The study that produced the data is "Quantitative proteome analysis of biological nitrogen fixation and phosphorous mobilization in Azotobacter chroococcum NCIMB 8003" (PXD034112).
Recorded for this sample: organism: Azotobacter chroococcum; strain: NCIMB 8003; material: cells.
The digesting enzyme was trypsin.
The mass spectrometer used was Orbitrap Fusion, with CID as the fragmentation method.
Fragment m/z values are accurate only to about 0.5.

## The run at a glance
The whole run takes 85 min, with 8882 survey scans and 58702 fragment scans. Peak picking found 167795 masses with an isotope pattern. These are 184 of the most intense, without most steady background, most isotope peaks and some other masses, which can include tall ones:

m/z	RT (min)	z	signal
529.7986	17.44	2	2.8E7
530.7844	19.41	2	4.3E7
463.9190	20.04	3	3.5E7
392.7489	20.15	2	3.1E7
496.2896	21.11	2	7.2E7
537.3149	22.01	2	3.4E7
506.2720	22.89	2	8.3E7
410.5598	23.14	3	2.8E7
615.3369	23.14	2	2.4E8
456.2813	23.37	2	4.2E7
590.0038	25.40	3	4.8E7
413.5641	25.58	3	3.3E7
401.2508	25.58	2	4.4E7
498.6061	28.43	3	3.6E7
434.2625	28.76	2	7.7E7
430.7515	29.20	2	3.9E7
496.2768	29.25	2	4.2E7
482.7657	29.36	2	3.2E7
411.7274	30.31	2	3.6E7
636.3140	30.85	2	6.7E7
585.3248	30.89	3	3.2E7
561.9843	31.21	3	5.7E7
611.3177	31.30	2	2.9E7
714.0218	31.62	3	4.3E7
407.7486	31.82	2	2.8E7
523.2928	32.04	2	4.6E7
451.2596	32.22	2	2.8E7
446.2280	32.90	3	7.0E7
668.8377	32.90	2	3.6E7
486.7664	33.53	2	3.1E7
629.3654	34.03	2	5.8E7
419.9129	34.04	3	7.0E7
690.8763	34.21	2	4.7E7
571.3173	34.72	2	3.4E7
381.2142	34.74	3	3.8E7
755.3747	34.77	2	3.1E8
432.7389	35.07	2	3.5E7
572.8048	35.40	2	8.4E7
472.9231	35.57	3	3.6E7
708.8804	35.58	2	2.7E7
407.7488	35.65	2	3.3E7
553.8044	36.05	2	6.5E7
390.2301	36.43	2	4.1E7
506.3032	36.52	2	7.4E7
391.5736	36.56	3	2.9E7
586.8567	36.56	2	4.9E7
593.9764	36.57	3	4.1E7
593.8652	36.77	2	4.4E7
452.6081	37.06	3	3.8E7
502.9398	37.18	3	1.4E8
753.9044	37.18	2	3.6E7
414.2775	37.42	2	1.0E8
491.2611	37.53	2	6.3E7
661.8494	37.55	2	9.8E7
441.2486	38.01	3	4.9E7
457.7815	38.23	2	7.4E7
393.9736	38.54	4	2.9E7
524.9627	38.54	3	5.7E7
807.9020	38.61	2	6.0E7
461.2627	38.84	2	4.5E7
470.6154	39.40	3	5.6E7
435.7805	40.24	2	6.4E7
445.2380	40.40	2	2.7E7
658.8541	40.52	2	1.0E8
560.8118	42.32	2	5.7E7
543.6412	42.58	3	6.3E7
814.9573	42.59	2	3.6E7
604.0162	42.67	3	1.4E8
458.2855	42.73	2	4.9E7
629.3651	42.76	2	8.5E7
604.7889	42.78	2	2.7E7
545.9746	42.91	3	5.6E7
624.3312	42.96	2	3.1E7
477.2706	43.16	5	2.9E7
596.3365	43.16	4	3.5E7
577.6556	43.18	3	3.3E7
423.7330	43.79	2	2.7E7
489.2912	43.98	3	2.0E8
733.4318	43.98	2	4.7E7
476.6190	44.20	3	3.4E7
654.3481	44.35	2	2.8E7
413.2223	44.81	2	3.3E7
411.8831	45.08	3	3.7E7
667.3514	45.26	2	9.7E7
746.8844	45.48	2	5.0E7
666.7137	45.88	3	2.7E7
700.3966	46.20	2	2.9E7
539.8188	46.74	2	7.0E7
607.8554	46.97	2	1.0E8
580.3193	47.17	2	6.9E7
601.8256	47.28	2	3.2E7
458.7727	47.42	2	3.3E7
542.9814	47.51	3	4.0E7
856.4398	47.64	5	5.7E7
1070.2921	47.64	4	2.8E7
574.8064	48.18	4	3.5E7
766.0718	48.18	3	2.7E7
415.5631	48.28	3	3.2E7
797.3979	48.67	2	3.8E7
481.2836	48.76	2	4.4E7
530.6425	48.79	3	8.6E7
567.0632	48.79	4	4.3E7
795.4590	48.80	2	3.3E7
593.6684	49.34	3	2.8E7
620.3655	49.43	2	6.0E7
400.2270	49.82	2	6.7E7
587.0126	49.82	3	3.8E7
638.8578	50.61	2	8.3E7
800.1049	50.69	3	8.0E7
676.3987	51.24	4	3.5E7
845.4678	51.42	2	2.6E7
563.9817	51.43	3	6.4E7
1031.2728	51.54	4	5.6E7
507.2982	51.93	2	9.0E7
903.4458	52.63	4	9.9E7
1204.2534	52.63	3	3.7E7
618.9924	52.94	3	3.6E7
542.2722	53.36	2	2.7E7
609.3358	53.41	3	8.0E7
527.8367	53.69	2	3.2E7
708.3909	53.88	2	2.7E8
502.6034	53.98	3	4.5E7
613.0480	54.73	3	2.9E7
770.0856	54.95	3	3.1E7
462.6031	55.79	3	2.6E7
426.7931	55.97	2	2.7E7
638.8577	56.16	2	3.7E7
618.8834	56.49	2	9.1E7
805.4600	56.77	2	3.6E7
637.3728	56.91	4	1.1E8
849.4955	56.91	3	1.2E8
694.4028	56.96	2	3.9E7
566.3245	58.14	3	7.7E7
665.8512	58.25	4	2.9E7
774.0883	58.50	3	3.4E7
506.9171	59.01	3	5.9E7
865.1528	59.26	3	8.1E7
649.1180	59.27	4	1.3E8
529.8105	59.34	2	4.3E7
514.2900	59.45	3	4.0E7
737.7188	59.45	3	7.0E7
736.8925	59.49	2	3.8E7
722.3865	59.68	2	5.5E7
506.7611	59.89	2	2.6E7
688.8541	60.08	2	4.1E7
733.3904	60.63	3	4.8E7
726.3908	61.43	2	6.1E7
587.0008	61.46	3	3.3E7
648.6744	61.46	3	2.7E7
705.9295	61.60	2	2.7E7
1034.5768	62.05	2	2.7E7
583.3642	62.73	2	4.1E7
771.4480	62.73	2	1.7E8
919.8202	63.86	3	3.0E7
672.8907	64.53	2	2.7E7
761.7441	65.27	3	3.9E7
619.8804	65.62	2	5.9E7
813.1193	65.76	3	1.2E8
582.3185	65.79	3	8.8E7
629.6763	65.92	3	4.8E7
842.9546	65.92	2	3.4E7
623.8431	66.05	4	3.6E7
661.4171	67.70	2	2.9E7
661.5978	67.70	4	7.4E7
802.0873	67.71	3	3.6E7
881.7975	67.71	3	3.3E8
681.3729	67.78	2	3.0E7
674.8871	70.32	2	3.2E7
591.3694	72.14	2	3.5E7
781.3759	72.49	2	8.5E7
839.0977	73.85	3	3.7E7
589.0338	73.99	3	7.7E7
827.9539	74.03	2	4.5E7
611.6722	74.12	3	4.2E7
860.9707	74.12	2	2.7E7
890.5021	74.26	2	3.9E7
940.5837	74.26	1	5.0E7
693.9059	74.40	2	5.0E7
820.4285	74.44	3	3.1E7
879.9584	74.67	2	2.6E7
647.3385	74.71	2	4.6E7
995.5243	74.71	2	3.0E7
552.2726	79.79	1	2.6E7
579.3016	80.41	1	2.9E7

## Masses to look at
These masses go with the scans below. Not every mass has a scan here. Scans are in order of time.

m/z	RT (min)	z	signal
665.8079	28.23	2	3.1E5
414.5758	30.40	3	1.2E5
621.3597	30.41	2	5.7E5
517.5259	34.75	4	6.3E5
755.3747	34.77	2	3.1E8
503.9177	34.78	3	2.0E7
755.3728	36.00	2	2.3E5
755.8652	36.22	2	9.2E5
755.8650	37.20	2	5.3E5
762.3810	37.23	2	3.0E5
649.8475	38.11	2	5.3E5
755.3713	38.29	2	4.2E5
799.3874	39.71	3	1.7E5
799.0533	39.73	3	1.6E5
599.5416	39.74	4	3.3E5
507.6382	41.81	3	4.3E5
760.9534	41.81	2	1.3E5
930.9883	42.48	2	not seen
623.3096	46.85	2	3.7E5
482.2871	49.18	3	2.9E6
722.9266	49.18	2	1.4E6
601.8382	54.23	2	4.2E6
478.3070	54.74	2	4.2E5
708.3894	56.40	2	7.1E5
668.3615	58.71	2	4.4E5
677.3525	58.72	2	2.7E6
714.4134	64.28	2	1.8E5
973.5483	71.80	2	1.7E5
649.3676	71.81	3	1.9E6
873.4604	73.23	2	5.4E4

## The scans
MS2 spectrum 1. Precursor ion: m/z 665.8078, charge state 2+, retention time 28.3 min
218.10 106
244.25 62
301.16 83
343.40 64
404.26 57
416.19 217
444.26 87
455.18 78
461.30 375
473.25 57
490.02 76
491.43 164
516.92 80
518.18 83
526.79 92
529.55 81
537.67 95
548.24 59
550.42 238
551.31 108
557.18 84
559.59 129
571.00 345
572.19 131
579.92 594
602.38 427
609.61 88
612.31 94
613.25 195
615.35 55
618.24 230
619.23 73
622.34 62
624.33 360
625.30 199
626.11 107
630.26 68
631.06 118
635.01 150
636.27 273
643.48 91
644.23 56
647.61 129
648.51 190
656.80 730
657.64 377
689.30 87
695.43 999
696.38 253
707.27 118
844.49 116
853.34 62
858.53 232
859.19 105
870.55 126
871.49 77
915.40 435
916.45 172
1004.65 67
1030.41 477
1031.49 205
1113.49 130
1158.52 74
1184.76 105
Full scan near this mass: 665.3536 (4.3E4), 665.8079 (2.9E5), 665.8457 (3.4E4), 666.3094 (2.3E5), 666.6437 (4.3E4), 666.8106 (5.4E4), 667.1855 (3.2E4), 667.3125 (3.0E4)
Candidate: ATQDGYAYNEAK - 99%
Peak labels:
218.10 y2
461.30 y4
624.33 y5
695.43 y6
858.53 y7
915.40 y8
1030.41 y9
1158.52 y10
579.92 y10^2+
630.26 y11^2+
301.16 b3
416.19 b4
473.25 b5
636.27 b6
707.27 b7
1113.49 b10
444.26 y4-NH3
571.00 y10-H2O^2+
455.18 b5-H2O
618.24 b6-H2O
689.30 b7-H2O
853.34 b8-NH3
656.80 precursor-H2O^2+
696.38 y6 isotope
916.45 y8 isotope
1031.49 y9 isotope

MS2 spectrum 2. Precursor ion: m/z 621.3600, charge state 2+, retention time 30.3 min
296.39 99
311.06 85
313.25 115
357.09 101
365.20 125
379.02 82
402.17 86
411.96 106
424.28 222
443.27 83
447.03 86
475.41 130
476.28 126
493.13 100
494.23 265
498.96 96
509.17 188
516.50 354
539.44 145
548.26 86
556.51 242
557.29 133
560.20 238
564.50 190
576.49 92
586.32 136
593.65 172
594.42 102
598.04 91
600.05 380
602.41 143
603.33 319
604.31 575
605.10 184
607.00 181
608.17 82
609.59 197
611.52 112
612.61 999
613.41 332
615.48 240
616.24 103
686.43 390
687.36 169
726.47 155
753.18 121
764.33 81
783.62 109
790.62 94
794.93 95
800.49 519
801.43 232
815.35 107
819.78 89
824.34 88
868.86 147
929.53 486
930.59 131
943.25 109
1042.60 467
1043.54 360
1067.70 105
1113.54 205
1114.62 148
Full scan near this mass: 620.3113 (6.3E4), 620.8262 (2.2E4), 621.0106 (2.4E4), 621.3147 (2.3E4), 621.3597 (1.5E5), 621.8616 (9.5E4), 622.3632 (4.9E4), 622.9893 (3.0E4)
Candidate: KAIENAVNNLR - 50%; or KALENAVNNLR - 50%
The sequence fits with Ile and with Leu.
Peak labels (first sequence):
402.17 y3
516.50 y4
615.48 y5
686.43 y6
800.49 y7
929.53 y8
1042.60 y9
1113.54 y10
313.25 b3
556.51 b5
726.47 b7
1067.70 b10
424.28 b4-H2O
612.61 precursor-H2O^2+
687.36 y6 isotope
801.43 y7 isotope
930.59 y8 isotope
1043.54 y9 isotope
1114.62 y10 isotope

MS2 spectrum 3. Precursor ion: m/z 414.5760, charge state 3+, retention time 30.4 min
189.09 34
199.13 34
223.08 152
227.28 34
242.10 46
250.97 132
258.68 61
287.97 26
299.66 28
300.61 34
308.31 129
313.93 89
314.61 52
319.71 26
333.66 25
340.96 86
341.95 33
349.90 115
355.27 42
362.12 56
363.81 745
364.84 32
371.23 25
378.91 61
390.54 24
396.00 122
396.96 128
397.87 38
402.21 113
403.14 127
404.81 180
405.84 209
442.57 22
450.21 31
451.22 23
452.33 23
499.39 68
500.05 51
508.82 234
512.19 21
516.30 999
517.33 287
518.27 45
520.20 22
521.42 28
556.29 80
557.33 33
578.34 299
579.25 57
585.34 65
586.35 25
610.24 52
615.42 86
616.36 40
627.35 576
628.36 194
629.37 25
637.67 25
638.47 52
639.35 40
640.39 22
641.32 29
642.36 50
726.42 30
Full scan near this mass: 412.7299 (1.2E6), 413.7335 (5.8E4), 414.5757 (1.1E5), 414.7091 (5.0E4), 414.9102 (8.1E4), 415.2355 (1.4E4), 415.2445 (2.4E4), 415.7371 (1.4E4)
Candidate: KAIENAVNNLR - 50%; or KALENAVNNLR - 50%
The sequence fits with Ile and with Leu.
Peak labels (first sequence):
402.21 y3
516.30 y4
615.42 y5
308.31 y5^2+
556.29 b5
627.35 b6
726.42 b7
363.81 b7^2+
517.33 y4 isotope
616.36 y5 isotope
628.36 b6 isotope

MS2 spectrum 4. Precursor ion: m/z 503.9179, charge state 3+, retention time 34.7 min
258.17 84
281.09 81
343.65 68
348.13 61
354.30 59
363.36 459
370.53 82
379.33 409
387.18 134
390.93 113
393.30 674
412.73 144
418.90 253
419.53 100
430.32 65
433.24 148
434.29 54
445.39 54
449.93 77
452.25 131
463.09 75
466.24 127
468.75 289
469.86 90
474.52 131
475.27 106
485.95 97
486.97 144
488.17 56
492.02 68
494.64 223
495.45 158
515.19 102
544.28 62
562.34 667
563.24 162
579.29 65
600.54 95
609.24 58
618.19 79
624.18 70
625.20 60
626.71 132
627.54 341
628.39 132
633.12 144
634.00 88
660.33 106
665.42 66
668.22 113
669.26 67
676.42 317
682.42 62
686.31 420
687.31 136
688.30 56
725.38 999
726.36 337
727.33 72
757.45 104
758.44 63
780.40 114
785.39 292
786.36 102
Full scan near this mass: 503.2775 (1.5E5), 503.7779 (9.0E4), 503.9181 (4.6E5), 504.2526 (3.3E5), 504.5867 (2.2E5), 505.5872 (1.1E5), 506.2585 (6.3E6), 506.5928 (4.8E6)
Candidate: SAVEGAGNVYESAQK - 99%
Peak labels:
433.24 y4
725.38 y6
363.36 y6^2+
412.73 y7^2+
626.71 y12^2+
676.42 y13^2+
387.18 b4
515.19 b6
686.31 b8
343.65 b8^2+
785.39 b9
393.30 b9^2+
682.42 b14^2+
544.28 y5-H2O
609.24 b13-H2O^2+
562.34 y5 or y11^2+
434.29 y4 isotope
687.31 b8 isotope
726.36 y6 isotope
786.36 b9 isotope

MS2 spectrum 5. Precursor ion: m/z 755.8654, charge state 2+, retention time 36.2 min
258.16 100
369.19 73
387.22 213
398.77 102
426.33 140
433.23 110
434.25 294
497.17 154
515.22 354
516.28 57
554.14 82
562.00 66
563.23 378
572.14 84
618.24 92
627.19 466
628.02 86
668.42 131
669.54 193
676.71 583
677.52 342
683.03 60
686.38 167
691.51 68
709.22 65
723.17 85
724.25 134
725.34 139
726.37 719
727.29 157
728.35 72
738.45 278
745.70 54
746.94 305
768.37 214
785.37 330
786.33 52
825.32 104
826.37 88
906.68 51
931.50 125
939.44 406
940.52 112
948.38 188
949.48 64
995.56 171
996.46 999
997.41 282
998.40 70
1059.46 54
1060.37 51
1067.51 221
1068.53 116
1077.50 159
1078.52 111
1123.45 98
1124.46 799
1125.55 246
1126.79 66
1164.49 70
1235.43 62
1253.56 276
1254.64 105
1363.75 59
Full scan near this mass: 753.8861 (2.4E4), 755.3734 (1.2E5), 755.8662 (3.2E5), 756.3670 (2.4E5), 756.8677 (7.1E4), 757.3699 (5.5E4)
Relative to scan 4, the neutral mass is about 0.98 Da heavier. Recurring here: scan 4's b4, b6, b8, b9, y12^2+ and y13^2+.
Candidate: SAVEGAGNVYESAQ(deam)K - 98%
Peak labels:
434.25 y4
563.23 y5
726.37 y6
825.32 y7
939.44 y8
996.46 y9
1067.51 y10
1124.46 y11
1253.56 y12
627.19 y12^2+
676.71 y13^2+
258.16 b3
387.22 b4
515.22 b6
572.14 b7
686.38 b8
785.37 b9
948.38 b10
1077.50 b11
1164.49 b12
709.22 y6-NH3
369.19 b4-H2O
426.33 b5-H2O
497.17 b6-H2O
768.37 b9-NH3
931.50 b10-NH3
1059.46 b11-H2O
746.94 precursor-H2O^2+
516.28 b6 isotope
727.29 y6 isotope
786.33 b9 isotope
940.52 y8 isotope
949.48 b10 isotope
997.41 y9 isotope
1068.53 y10 isotope
1078.52 b11 isotope
1125.55 y11 isotope
1254.64 y12 isotope

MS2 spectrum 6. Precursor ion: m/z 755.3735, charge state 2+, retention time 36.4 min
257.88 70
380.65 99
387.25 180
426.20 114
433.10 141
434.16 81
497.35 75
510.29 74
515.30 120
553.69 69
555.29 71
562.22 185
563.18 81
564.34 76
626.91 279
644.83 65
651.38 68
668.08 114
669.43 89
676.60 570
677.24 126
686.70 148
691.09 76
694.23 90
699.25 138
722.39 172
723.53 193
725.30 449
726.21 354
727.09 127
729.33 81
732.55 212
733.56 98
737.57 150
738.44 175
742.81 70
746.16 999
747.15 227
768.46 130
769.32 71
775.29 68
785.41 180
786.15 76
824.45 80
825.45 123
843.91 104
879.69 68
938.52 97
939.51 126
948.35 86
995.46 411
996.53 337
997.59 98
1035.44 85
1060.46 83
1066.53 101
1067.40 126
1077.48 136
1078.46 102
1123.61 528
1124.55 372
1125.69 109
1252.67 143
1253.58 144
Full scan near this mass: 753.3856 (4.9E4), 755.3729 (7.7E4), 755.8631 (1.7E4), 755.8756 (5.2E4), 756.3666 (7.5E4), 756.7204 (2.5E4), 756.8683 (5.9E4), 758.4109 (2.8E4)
Same neutral mass as scan 4, at another charge, but 2 min later. Shared peaks include that scan's b4, b6, b9, y4, y6, y12^2+ and y13^2+.
Candidate: SAVEGAGNVYESAQK - 99%
Peak labels:
433.10 y4
562.22 y5
725.30 y6
824.45 y7
938.52 y8
995.46 y9
1066.53 y10
1123.61 y11
1252.67 y12
626.91 y12^2+
676.60 y13^2+
387.25 b4
515.30 b6
785.41 b9
948.35 b10
1077.48 b11
426.20 b5-H2O
497.35 b6-H2O
555.29 b7-NH3
669.43 b8-NH3
768.46 b9-NH3
1060.46 b11-NH3
746.16 precursor-H2O^2+
563.18 y5 isotope
769.32 b9-NH3 isotope
1078.46 b11 isotope
1124.55 y11 isotope

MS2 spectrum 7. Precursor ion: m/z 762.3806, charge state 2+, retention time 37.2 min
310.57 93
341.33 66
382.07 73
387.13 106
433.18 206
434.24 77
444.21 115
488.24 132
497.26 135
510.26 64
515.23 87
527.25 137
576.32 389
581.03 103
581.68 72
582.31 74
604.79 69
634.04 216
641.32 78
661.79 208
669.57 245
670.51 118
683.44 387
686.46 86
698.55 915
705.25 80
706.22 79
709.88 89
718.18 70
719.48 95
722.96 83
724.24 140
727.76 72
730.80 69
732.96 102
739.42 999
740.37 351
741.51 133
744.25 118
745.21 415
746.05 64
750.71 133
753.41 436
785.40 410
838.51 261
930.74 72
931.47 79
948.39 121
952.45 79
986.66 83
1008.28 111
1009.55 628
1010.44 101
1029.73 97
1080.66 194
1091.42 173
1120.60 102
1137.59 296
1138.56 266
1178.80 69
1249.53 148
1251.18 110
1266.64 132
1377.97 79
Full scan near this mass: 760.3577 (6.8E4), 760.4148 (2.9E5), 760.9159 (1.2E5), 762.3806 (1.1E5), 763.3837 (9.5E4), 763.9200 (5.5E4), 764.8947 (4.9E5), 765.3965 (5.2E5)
Relative to scan 6, the neutral mass is about 14.01 Da heavier. Recurring here: scan 6's b4, b6, b9, b10 and y4. Shifted by that mass: scan 6's b11 to 1091.42, y5 to 576.32, y6 to 739.42, y7 to 838.51, y8 to 952.45.
Candidate: SAVEGAGNVYE(me)SAQK - 90%
Peak labels:
433.18 y4
576.32 y5
739.42 y6
838.51 y7
952.45 y8
1009.55 y9
1080.66 y10
1137.59 y11
1266.64 y12
634.04 y12^2+
683.44 y13^2+
387.13 b4
444.21 b5
515.23 b6
686.46 b8
785.40 b9
948.39 b10
1091.42 b11
1249.53 b13
1120.60 y11-NH3
709.88 y14-H2O^2+
497.26 b6-H2O
931.47 b10-NH3
753.41 precursor-H2O^2+
434.24 y4 isotope
740.37 y6 isotope
1010.44 y9 isotope
1138.56 y11 isotope

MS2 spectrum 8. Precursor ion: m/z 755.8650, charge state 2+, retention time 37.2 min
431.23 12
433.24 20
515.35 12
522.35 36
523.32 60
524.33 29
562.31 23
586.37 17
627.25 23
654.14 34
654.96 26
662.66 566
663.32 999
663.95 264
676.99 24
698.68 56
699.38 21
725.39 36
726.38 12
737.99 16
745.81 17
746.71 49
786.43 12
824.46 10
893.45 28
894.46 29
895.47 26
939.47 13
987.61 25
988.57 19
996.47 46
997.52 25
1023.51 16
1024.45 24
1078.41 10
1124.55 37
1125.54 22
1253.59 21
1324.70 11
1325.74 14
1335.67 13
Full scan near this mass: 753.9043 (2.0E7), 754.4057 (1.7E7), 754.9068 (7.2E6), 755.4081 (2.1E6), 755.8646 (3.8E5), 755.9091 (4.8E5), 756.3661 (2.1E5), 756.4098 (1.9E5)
Same precursor as scan 5. A modification may sit on another residue here, which would move the fragments between the two sites. Recurring here: that scan's y9, y11, y12, y12^2+ and y13^2+.
Candidate: SAVEGAGN(deam)VYESAQK - 90%
Peak labels:
433.24 y4
562.31 y5
725.39 y6
996.47 y9
1124.55 y11
1253.59 y12
627.25 y12^2+
676.99 y13^2+
786.43 b9
726.38 y6 isotope
997.52 y9 isotope
1125.54 y11 isotope

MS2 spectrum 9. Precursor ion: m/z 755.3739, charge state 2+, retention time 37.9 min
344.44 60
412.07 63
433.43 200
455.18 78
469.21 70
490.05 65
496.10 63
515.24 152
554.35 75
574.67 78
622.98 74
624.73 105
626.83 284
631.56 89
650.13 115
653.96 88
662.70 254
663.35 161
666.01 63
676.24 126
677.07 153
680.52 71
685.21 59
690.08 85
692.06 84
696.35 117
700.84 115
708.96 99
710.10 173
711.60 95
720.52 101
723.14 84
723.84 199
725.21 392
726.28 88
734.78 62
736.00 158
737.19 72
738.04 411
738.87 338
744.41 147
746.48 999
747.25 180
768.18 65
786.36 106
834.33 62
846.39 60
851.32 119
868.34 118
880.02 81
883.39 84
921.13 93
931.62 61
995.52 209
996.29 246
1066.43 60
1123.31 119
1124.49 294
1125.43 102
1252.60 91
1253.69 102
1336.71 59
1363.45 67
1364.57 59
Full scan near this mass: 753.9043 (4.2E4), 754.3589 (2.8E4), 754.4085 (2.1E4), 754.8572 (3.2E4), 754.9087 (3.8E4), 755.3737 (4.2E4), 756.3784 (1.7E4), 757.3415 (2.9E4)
The same precursor as scan 6, but 2 min later. Recurring here: that scan's y4, y6, y9, y10, y11, y12, y12^2+ and y13^2+.
Candidate: SAVEGAGNVYESAQK - 99%
Peak labels:
433.43 y4
725.21 y6
995.52 y9
1066.43 y10
1123.31 y11
1252.60 y12
626.83 y12^2+
676.24 y13^2+
515.24 b6
1363.45 b14
554.35 b7-H2O
768.18 b9-NH3
746.48 precursor-H2O^2+
726.28 y6 isotope
1364.57 b14 isotope

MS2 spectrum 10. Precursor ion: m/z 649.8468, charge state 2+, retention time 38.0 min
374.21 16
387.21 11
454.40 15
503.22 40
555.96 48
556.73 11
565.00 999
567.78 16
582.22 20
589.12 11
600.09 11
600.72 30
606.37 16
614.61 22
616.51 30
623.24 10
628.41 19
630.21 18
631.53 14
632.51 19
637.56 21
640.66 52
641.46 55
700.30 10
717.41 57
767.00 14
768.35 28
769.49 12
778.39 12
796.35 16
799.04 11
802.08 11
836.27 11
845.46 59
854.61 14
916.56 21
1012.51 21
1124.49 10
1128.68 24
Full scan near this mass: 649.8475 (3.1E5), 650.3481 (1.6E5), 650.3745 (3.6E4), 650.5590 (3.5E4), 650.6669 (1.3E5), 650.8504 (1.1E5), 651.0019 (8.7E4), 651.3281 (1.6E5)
Candidate: VAPDAQTLEQAR - 99%
Peak labels:
503.22 y4
616.51 y5
717.41 y6
845.46 y7
916.56 y8
1128.68 y10
565.00 y10^2+
555.96 y10-H2O^2+
768.35 a8

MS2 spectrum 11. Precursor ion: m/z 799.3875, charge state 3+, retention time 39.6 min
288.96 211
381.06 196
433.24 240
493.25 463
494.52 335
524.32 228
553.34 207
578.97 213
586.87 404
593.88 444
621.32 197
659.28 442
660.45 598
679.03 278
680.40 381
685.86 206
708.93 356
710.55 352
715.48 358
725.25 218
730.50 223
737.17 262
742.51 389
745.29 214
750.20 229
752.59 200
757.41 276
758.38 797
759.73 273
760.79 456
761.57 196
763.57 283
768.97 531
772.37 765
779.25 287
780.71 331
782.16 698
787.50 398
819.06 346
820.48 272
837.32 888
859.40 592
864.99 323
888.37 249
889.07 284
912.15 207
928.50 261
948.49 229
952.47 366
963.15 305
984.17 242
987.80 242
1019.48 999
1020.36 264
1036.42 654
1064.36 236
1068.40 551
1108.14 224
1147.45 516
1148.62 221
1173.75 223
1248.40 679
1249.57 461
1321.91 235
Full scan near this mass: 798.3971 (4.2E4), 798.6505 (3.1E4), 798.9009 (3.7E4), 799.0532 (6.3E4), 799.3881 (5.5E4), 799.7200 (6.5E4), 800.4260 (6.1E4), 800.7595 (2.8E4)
Candidate: YRLPEVTC(cam)KPDAQSAADC(cam)TGR selected as M+1 - 99%
Peak labels:
493.25 y4
750.20 y7
837.32 y8
1036.42 y10
1248.40 y12
768.97 y14^2+
433.24 b3
659.28 b5
758.38 b6
859.40 b7
1019.48 b8
1147.45 b9
680.40 b11^2+
1020.36 b8 isotope
1148.62 b9 isotope
1249.57 y12 isotope

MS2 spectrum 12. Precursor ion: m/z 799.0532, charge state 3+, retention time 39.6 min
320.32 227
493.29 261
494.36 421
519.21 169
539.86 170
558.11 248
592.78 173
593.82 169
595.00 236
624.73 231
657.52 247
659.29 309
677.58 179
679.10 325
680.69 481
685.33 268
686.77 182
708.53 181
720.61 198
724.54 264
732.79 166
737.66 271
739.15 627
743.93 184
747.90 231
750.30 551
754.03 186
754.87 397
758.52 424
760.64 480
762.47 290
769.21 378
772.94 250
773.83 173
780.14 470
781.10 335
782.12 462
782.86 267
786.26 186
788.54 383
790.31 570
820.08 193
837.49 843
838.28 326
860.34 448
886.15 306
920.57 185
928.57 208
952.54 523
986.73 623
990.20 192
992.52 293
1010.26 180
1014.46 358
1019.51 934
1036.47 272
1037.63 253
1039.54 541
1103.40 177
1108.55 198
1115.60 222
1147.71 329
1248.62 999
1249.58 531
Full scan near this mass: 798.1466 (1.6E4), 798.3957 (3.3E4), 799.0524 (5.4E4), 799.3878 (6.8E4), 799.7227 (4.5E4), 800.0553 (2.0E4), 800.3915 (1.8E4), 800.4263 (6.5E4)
Candidate: YRLPEVTC(cam)KPDAQSAADC(cam)TGR - 99%
Peak labels:
493.29 y4
750.30 y7
837.49 y8
1036.47 y10
519.21 y10^2+
1248.62 y12
624.73 y12^2+
769.21 y14^2+
320.32 b2
659.29 b5
758.52 b6
1019.51 b8
1147.71 b9
680.69 b11^2+
780.14 b13^2+
1249.58 y12 isotope

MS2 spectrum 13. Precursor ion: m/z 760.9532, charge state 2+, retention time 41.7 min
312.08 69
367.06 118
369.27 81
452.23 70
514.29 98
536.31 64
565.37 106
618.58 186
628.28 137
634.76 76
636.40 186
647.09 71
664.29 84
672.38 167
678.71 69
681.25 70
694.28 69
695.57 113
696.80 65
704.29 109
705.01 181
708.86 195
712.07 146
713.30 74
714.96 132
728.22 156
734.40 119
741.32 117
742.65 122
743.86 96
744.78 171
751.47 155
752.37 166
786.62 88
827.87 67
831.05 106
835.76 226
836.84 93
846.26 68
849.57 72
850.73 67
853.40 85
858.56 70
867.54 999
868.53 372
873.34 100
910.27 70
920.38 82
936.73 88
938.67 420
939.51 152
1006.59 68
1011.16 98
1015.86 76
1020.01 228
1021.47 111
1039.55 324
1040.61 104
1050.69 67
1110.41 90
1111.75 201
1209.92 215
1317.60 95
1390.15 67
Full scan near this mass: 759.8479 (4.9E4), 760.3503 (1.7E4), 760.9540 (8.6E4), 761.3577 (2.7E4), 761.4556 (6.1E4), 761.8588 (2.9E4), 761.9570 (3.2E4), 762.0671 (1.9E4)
Candidate: VLVIGGDADPKALPR - 85%; or VLVIGGDDAPKALPR - 5%
The order of two neighbouring residues is in doubt.
Peak labels (first sequence):
681.25 y6
867.54 y8
1039.55 y10
1209.92 y12
312.08 b3
849.57 y8-H2O
636.40 b7-H2O
868.53 y8 isotope
1040.61 y10 isotope

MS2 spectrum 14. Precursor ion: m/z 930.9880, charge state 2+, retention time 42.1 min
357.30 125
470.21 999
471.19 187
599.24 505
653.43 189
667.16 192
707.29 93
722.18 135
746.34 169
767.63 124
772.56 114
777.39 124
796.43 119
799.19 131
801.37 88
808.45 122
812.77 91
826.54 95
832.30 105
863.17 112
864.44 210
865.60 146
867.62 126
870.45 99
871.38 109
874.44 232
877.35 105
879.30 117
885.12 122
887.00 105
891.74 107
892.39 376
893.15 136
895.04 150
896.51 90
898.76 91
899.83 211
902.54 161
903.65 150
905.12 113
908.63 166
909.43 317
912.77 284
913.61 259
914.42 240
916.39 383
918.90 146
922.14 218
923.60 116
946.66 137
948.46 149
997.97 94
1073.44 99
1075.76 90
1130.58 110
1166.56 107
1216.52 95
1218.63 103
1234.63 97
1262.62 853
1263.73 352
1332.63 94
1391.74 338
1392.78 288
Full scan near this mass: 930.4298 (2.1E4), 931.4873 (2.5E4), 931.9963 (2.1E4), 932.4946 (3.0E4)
Candidate: TVRGEVVASTFDEPPTR - 90%
Peak labels:
470.21 y4
599.24 y5
357.30 b3
1262.62 b12
1391.74 b13
1130.58 b11-NH3
922.14 precursor-H2O^2+
471.19 y4 isotope
1263.73 b12 isotope
1392.78 b13 isotope

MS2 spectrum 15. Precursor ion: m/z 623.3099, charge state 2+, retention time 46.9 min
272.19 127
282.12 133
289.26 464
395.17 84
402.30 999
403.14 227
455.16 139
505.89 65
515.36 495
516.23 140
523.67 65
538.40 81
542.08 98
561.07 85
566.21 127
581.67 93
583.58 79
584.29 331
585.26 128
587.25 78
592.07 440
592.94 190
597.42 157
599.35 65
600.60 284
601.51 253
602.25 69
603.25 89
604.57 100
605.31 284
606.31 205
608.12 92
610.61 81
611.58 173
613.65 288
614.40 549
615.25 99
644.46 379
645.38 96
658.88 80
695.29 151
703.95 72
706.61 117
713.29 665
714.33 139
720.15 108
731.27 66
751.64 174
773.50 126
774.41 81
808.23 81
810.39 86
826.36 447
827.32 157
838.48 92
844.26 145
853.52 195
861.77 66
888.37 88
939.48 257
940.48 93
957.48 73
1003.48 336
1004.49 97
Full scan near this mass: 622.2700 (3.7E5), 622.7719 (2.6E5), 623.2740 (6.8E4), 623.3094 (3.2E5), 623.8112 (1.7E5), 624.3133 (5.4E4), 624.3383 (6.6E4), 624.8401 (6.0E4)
Candidate: ELDDEEIINR - 99%
Peak labels:
289.26 y2
402.30 y3
515.36 y4
644.46 y5
773.50 y6
888.37 y7
1003.48 y8
602.25 b5
731.27 b6
957.48 b8
272.19 y2-NH3
455.16 b4-H2O
584.29 b5-H2O
713.29 b6-H2O
826.36 b7-H2O
939.48 b8-H2O
614.40 precursor-H2O^2+
403.14 y3 isotope
516.23 y4 isotope
585.26 b5-H2O isotope
645.38 y5 isotope
714.33 b6-H2O isotope
774.41 y6 isotope
827.32 b7-H2O isotope
940.48 b8-H2O isotope
1004.49 y8 isotope

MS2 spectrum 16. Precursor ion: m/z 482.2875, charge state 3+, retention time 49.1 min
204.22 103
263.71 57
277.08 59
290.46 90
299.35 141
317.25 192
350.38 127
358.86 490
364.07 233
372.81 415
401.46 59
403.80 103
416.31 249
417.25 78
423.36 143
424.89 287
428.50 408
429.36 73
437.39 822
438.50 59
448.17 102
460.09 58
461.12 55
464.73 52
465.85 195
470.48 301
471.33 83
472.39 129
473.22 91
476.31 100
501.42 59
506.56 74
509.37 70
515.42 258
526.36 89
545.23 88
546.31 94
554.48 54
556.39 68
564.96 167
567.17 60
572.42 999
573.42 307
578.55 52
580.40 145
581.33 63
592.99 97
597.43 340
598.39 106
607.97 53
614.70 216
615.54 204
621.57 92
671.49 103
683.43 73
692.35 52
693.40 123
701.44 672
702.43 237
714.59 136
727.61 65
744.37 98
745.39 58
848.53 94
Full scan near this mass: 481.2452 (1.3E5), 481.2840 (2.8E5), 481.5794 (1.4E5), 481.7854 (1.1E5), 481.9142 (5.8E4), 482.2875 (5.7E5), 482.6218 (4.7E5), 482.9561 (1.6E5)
Candidate: QRLQAFEGVVIGK - 99%
Peak labels:
204.22 y2
317.25 y3
416.31 y4
515.42 y5
572.42 y6
701.44 y7
848.53 y8
424.89 y8^2+
526.36 b4
263.71 b4^2+
597.43 b5
299.35 b5^2+
744.37 b6
372.81 b6^2+
437.39 b7^2+
465.85 b8^2+
564.96 b10^2+
621.57 b11^2+
683.43 y7-H2O
509.37 b4-NH3
428.50 b7-H2O^2+
476.31 precursor-H2O^3+
417.25 y4 isotope
573.42 y6 isotope
598.39 b5 isotope
702.43 y7 isotope
745.39 b6 isotope

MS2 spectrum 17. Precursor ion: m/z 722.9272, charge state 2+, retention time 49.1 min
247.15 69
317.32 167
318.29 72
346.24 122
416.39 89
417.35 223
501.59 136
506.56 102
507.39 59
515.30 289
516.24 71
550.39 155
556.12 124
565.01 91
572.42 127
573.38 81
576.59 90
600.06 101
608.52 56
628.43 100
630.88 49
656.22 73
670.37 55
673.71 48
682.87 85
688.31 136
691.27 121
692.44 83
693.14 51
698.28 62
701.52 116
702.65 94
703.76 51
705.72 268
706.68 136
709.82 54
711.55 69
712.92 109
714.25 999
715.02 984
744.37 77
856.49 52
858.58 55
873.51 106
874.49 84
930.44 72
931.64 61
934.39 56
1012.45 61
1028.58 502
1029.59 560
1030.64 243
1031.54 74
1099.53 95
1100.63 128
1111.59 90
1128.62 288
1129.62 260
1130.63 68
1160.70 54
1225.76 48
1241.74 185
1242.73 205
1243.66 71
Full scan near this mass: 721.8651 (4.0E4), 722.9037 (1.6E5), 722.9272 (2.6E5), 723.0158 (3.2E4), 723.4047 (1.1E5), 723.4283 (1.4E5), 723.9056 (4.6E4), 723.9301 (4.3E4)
Same neutral mass as scan 16, at another charge and at about the same time. Shared peaks include scan 16's b6, b10^2+, y3, y4, y5, y6 and y7.
Candidate: QRLQAFEGVVIGK - 99%
Peak labels:
317.32 y3
416.39 y4
515.30 y5
572.42 y6
701.52 y7
1160.70 y11
744.37 b6
873.51 b7
930.44 b8
1029.59 b9
1128.62 b10
565.01 b10^2+
1241.74 b11
856.49 b7-NH3
1111.59 b10-NH3
1100.63 a10
714.25 precursor-H2O^2+
516.24 y5 isotope
1129.62 b10 isotope

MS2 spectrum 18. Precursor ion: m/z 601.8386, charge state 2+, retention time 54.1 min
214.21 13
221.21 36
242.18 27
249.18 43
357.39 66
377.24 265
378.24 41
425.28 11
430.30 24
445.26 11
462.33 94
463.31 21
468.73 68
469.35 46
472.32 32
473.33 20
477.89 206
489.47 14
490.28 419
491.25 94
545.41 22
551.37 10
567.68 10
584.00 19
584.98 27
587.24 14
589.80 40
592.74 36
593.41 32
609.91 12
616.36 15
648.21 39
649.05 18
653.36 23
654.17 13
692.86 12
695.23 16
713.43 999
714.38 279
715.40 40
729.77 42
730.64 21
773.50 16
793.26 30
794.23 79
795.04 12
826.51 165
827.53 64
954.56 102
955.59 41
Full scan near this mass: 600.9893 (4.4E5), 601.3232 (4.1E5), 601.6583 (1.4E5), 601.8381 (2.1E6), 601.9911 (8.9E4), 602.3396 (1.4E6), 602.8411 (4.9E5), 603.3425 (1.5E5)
Candidate: TFQIPADGVVR - 99%
Peak labels:
430.30 y4
545.41 y5
713.43 y7
357.39 y7^2+
826.51 y8
954.56 y9
477.89 y9^2+
249.18 b2
377.24 b3
490.28 b4
472.32 b4-H2O
221.21 a2
462.33 a4
378.24 b3 isotope
491.25 b4 isotope
714.38 y7 isotope
827.53 y8 isotope
955.59 y9 isotope

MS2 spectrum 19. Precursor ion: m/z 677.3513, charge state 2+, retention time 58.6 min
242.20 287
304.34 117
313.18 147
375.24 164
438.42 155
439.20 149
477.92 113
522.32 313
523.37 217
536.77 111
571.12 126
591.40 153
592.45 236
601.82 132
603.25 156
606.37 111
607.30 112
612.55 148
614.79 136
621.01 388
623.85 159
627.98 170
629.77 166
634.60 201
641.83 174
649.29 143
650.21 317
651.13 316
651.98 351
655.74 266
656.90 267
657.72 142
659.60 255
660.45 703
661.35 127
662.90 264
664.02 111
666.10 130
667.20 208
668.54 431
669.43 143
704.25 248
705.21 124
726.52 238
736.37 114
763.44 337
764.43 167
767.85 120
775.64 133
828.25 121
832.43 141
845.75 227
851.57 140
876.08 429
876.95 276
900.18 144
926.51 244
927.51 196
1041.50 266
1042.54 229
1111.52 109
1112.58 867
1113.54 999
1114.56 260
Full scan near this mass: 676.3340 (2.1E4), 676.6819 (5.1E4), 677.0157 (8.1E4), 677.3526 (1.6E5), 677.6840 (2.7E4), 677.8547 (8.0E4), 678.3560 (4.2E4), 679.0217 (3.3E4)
Candidate: IQADYLQFAER - 99%
Peak labels:
304.34 y2
375.24 y3
522.32 y4
650.21 y5
763.44 y6
926.51 y7
1041.50 y8
1112.58 y9
621.01 y10^2+
242.20 b2
313.18 b3
591.40 b5
832.43 b7
668.54 precursor-H2O^2+
764.43 y6 isotope

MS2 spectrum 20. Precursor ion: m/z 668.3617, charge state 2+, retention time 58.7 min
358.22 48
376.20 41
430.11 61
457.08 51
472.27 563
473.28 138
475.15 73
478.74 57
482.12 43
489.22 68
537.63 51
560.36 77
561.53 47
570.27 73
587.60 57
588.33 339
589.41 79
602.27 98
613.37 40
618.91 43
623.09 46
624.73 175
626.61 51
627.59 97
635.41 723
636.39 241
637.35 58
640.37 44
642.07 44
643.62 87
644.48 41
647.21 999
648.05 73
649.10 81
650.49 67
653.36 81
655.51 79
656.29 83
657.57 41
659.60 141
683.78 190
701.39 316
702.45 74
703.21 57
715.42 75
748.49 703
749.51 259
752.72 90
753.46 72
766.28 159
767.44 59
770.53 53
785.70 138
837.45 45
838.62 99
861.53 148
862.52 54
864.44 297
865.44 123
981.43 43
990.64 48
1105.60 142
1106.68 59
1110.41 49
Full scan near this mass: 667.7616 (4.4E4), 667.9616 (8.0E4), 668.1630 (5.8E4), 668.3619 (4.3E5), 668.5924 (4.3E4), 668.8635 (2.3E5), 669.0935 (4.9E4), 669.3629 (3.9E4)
Candidate: VMDEIIYPTVR - 99%
Peak labels:
472.27 y4
635.41 y5
748.49 y6
861.53 y7
990.64 y8
1105.60 y9
618.91 y10^2+
475.15 b4
588.33 b5
701.39 b6
864.44 b7
358.22 y3-NH3
570.27 b5-H2O
659.60 precursor-H2O^2+
473.28 y4 isotope
589.41 b5 isotope
636.39 y5 isotope
702.45 b6 isotope
749.51 y6 isotope
862.52 y7 isotope
865.44 b7 isotope
1106.68 y9 isotope

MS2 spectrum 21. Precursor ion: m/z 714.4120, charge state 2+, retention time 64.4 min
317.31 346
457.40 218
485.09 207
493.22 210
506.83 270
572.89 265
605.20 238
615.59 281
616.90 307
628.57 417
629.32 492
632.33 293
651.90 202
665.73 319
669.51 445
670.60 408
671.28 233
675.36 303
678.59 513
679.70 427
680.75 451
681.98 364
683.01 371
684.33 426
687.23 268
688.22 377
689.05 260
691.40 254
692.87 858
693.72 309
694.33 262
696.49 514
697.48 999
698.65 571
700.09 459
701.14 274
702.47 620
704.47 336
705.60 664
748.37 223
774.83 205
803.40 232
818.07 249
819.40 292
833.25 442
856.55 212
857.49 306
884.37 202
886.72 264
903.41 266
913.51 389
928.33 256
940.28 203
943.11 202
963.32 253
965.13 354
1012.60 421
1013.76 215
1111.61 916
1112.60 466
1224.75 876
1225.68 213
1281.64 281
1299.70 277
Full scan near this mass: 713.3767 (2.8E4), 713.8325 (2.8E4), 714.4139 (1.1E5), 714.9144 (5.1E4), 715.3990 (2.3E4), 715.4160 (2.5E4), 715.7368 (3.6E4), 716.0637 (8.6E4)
Against scan 17, this peptide measures about 17.03 Da lighter. The peaks in common include that scan's y3. Shifted by that mass: that scan's b7 to 856.55, b8 to 913.51, b9 to 1012.60, b10 to 1111.61, b11 to 1224.75.
Candidate: (pyro)-QRLQAFEGVVIGK - 85%; or something else - 15%
Peak labels:
317.31 y3
856.55 b7
913.51 b8
457.40 b8^2+
1012.60 b9
506.83 b9^2+
1111.61 b10
1224.75 b11
1281.64 b12
1299.70 y12-NH3
705.60 precursor-H2O^2+
1013.76 b9 isotope
1112.60 b10 isotope
1225.68 b11 isotope

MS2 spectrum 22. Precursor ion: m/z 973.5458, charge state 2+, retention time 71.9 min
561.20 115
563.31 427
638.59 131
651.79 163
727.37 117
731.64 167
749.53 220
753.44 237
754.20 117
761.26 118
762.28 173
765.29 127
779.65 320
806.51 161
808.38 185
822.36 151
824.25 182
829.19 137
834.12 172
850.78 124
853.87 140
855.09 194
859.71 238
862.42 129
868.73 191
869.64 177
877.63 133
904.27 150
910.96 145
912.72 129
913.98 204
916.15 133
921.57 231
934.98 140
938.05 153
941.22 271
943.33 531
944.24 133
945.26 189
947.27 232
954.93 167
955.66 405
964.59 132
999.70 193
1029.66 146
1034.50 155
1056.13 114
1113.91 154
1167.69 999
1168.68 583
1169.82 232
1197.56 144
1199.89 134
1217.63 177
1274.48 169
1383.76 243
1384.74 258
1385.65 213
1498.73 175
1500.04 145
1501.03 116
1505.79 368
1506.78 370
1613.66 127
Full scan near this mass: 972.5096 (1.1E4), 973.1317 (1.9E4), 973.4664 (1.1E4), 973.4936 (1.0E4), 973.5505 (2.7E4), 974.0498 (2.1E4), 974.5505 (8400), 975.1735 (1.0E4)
Candidate: AGIGAAPQLPAHLADLFQR - 99%
Peak labels:
563.31 y4
749.53 y6
862.42 y7
999.70 y8
1167.69 y10
1505.79 y13
753.44 y13^2+
938.05 y18^2+
779.65 b9
1197.56 b13
1383.76 b15
964.59 precursor-H2O^2+
1168.68 y10 isotope
1384.74 b15 isotope
1506.78 y13 isotope

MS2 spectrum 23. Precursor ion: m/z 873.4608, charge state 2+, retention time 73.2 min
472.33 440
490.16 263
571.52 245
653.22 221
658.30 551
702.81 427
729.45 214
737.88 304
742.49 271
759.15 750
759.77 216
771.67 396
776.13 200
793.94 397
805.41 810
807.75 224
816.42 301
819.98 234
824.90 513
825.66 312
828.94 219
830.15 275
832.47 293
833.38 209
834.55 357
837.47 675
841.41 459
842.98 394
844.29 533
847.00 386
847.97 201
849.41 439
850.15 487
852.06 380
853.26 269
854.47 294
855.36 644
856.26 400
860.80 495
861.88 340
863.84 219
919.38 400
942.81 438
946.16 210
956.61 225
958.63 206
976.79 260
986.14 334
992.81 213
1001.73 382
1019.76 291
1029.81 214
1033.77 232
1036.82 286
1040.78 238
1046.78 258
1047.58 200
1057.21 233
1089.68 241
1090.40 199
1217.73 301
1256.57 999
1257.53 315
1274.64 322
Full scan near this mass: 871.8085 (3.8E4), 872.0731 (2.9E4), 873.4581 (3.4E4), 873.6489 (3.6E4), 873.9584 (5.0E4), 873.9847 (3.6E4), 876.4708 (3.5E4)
Candidate: DLNM(ox)PIQIFGEPTVR - 85%; or something else - 15%
Peak labels:
472.33 y4
658.30 y6
805.41 y7
1046.78 y9
1256.57 y11
490.16 b4
1274.64 b11
1047.58 y9 isotope
1257.53 y11 isotope

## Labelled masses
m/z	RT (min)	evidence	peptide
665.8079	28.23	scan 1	ATQDGYAYNEAK
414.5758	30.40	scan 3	KAIENAVNNLR (I or L uncertain)
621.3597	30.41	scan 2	KAIENAVNNLR (I or L uncertain)
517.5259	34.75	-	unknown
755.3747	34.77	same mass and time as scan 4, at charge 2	SAVEGAGNVYESAQK
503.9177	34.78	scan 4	SAVEGAGNVYESAQK
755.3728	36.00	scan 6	SAVEGAGNVYESAQK
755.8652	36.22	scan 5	SAVEGAGNVYESAQ(deam)K
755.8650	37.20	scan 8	SAVEGAGN(deam)VYESAQK
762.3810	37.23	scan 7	SAVEGAGNVYE(me)SAQK
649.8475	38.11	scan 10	VAPDAQTLEQAR
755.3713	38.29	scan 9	SAVEGAGNVYESAQK
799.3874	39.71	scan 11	YRLPEVTC(cam)KPDAQSAADC(cam)TGR selected as M+1
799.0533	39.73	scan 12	YRLPEVTC(cam)KPDAQSAADC(cam)TGR
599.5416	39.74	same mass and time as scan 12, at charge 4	YRLPEVTC(cam)KPDAQSAADC(cam)TGR
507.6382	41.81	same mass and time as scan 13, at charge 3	VLVIGGDADPKALPR
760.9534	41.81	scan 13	VLVIGGDADPKALPR
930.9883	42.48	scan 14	TVRGEVVASTFDEPPTR
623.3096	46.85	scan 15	ELDDEEIINR
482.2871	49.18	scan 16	QRLQAFEGVVIGK
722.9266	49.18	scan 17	QRLQAFEGVVIGK
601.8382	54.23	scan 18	TFQIPADGVVR
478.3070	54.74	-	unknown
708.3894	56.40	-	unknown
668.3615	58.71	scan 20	VMDEIIYPTVR
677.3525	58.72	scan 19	IQADYLQFAER
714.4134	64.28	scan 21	(pyro)-QRLQAFEGVVIGK
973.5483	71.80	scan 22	AGIGAAPQLPAHLADLFQR
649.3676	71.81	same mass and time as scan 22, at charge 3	AGIGAAPQLPAHLADLFQR
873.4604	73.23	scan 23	DLNM(ox)PIQIFGEPTVR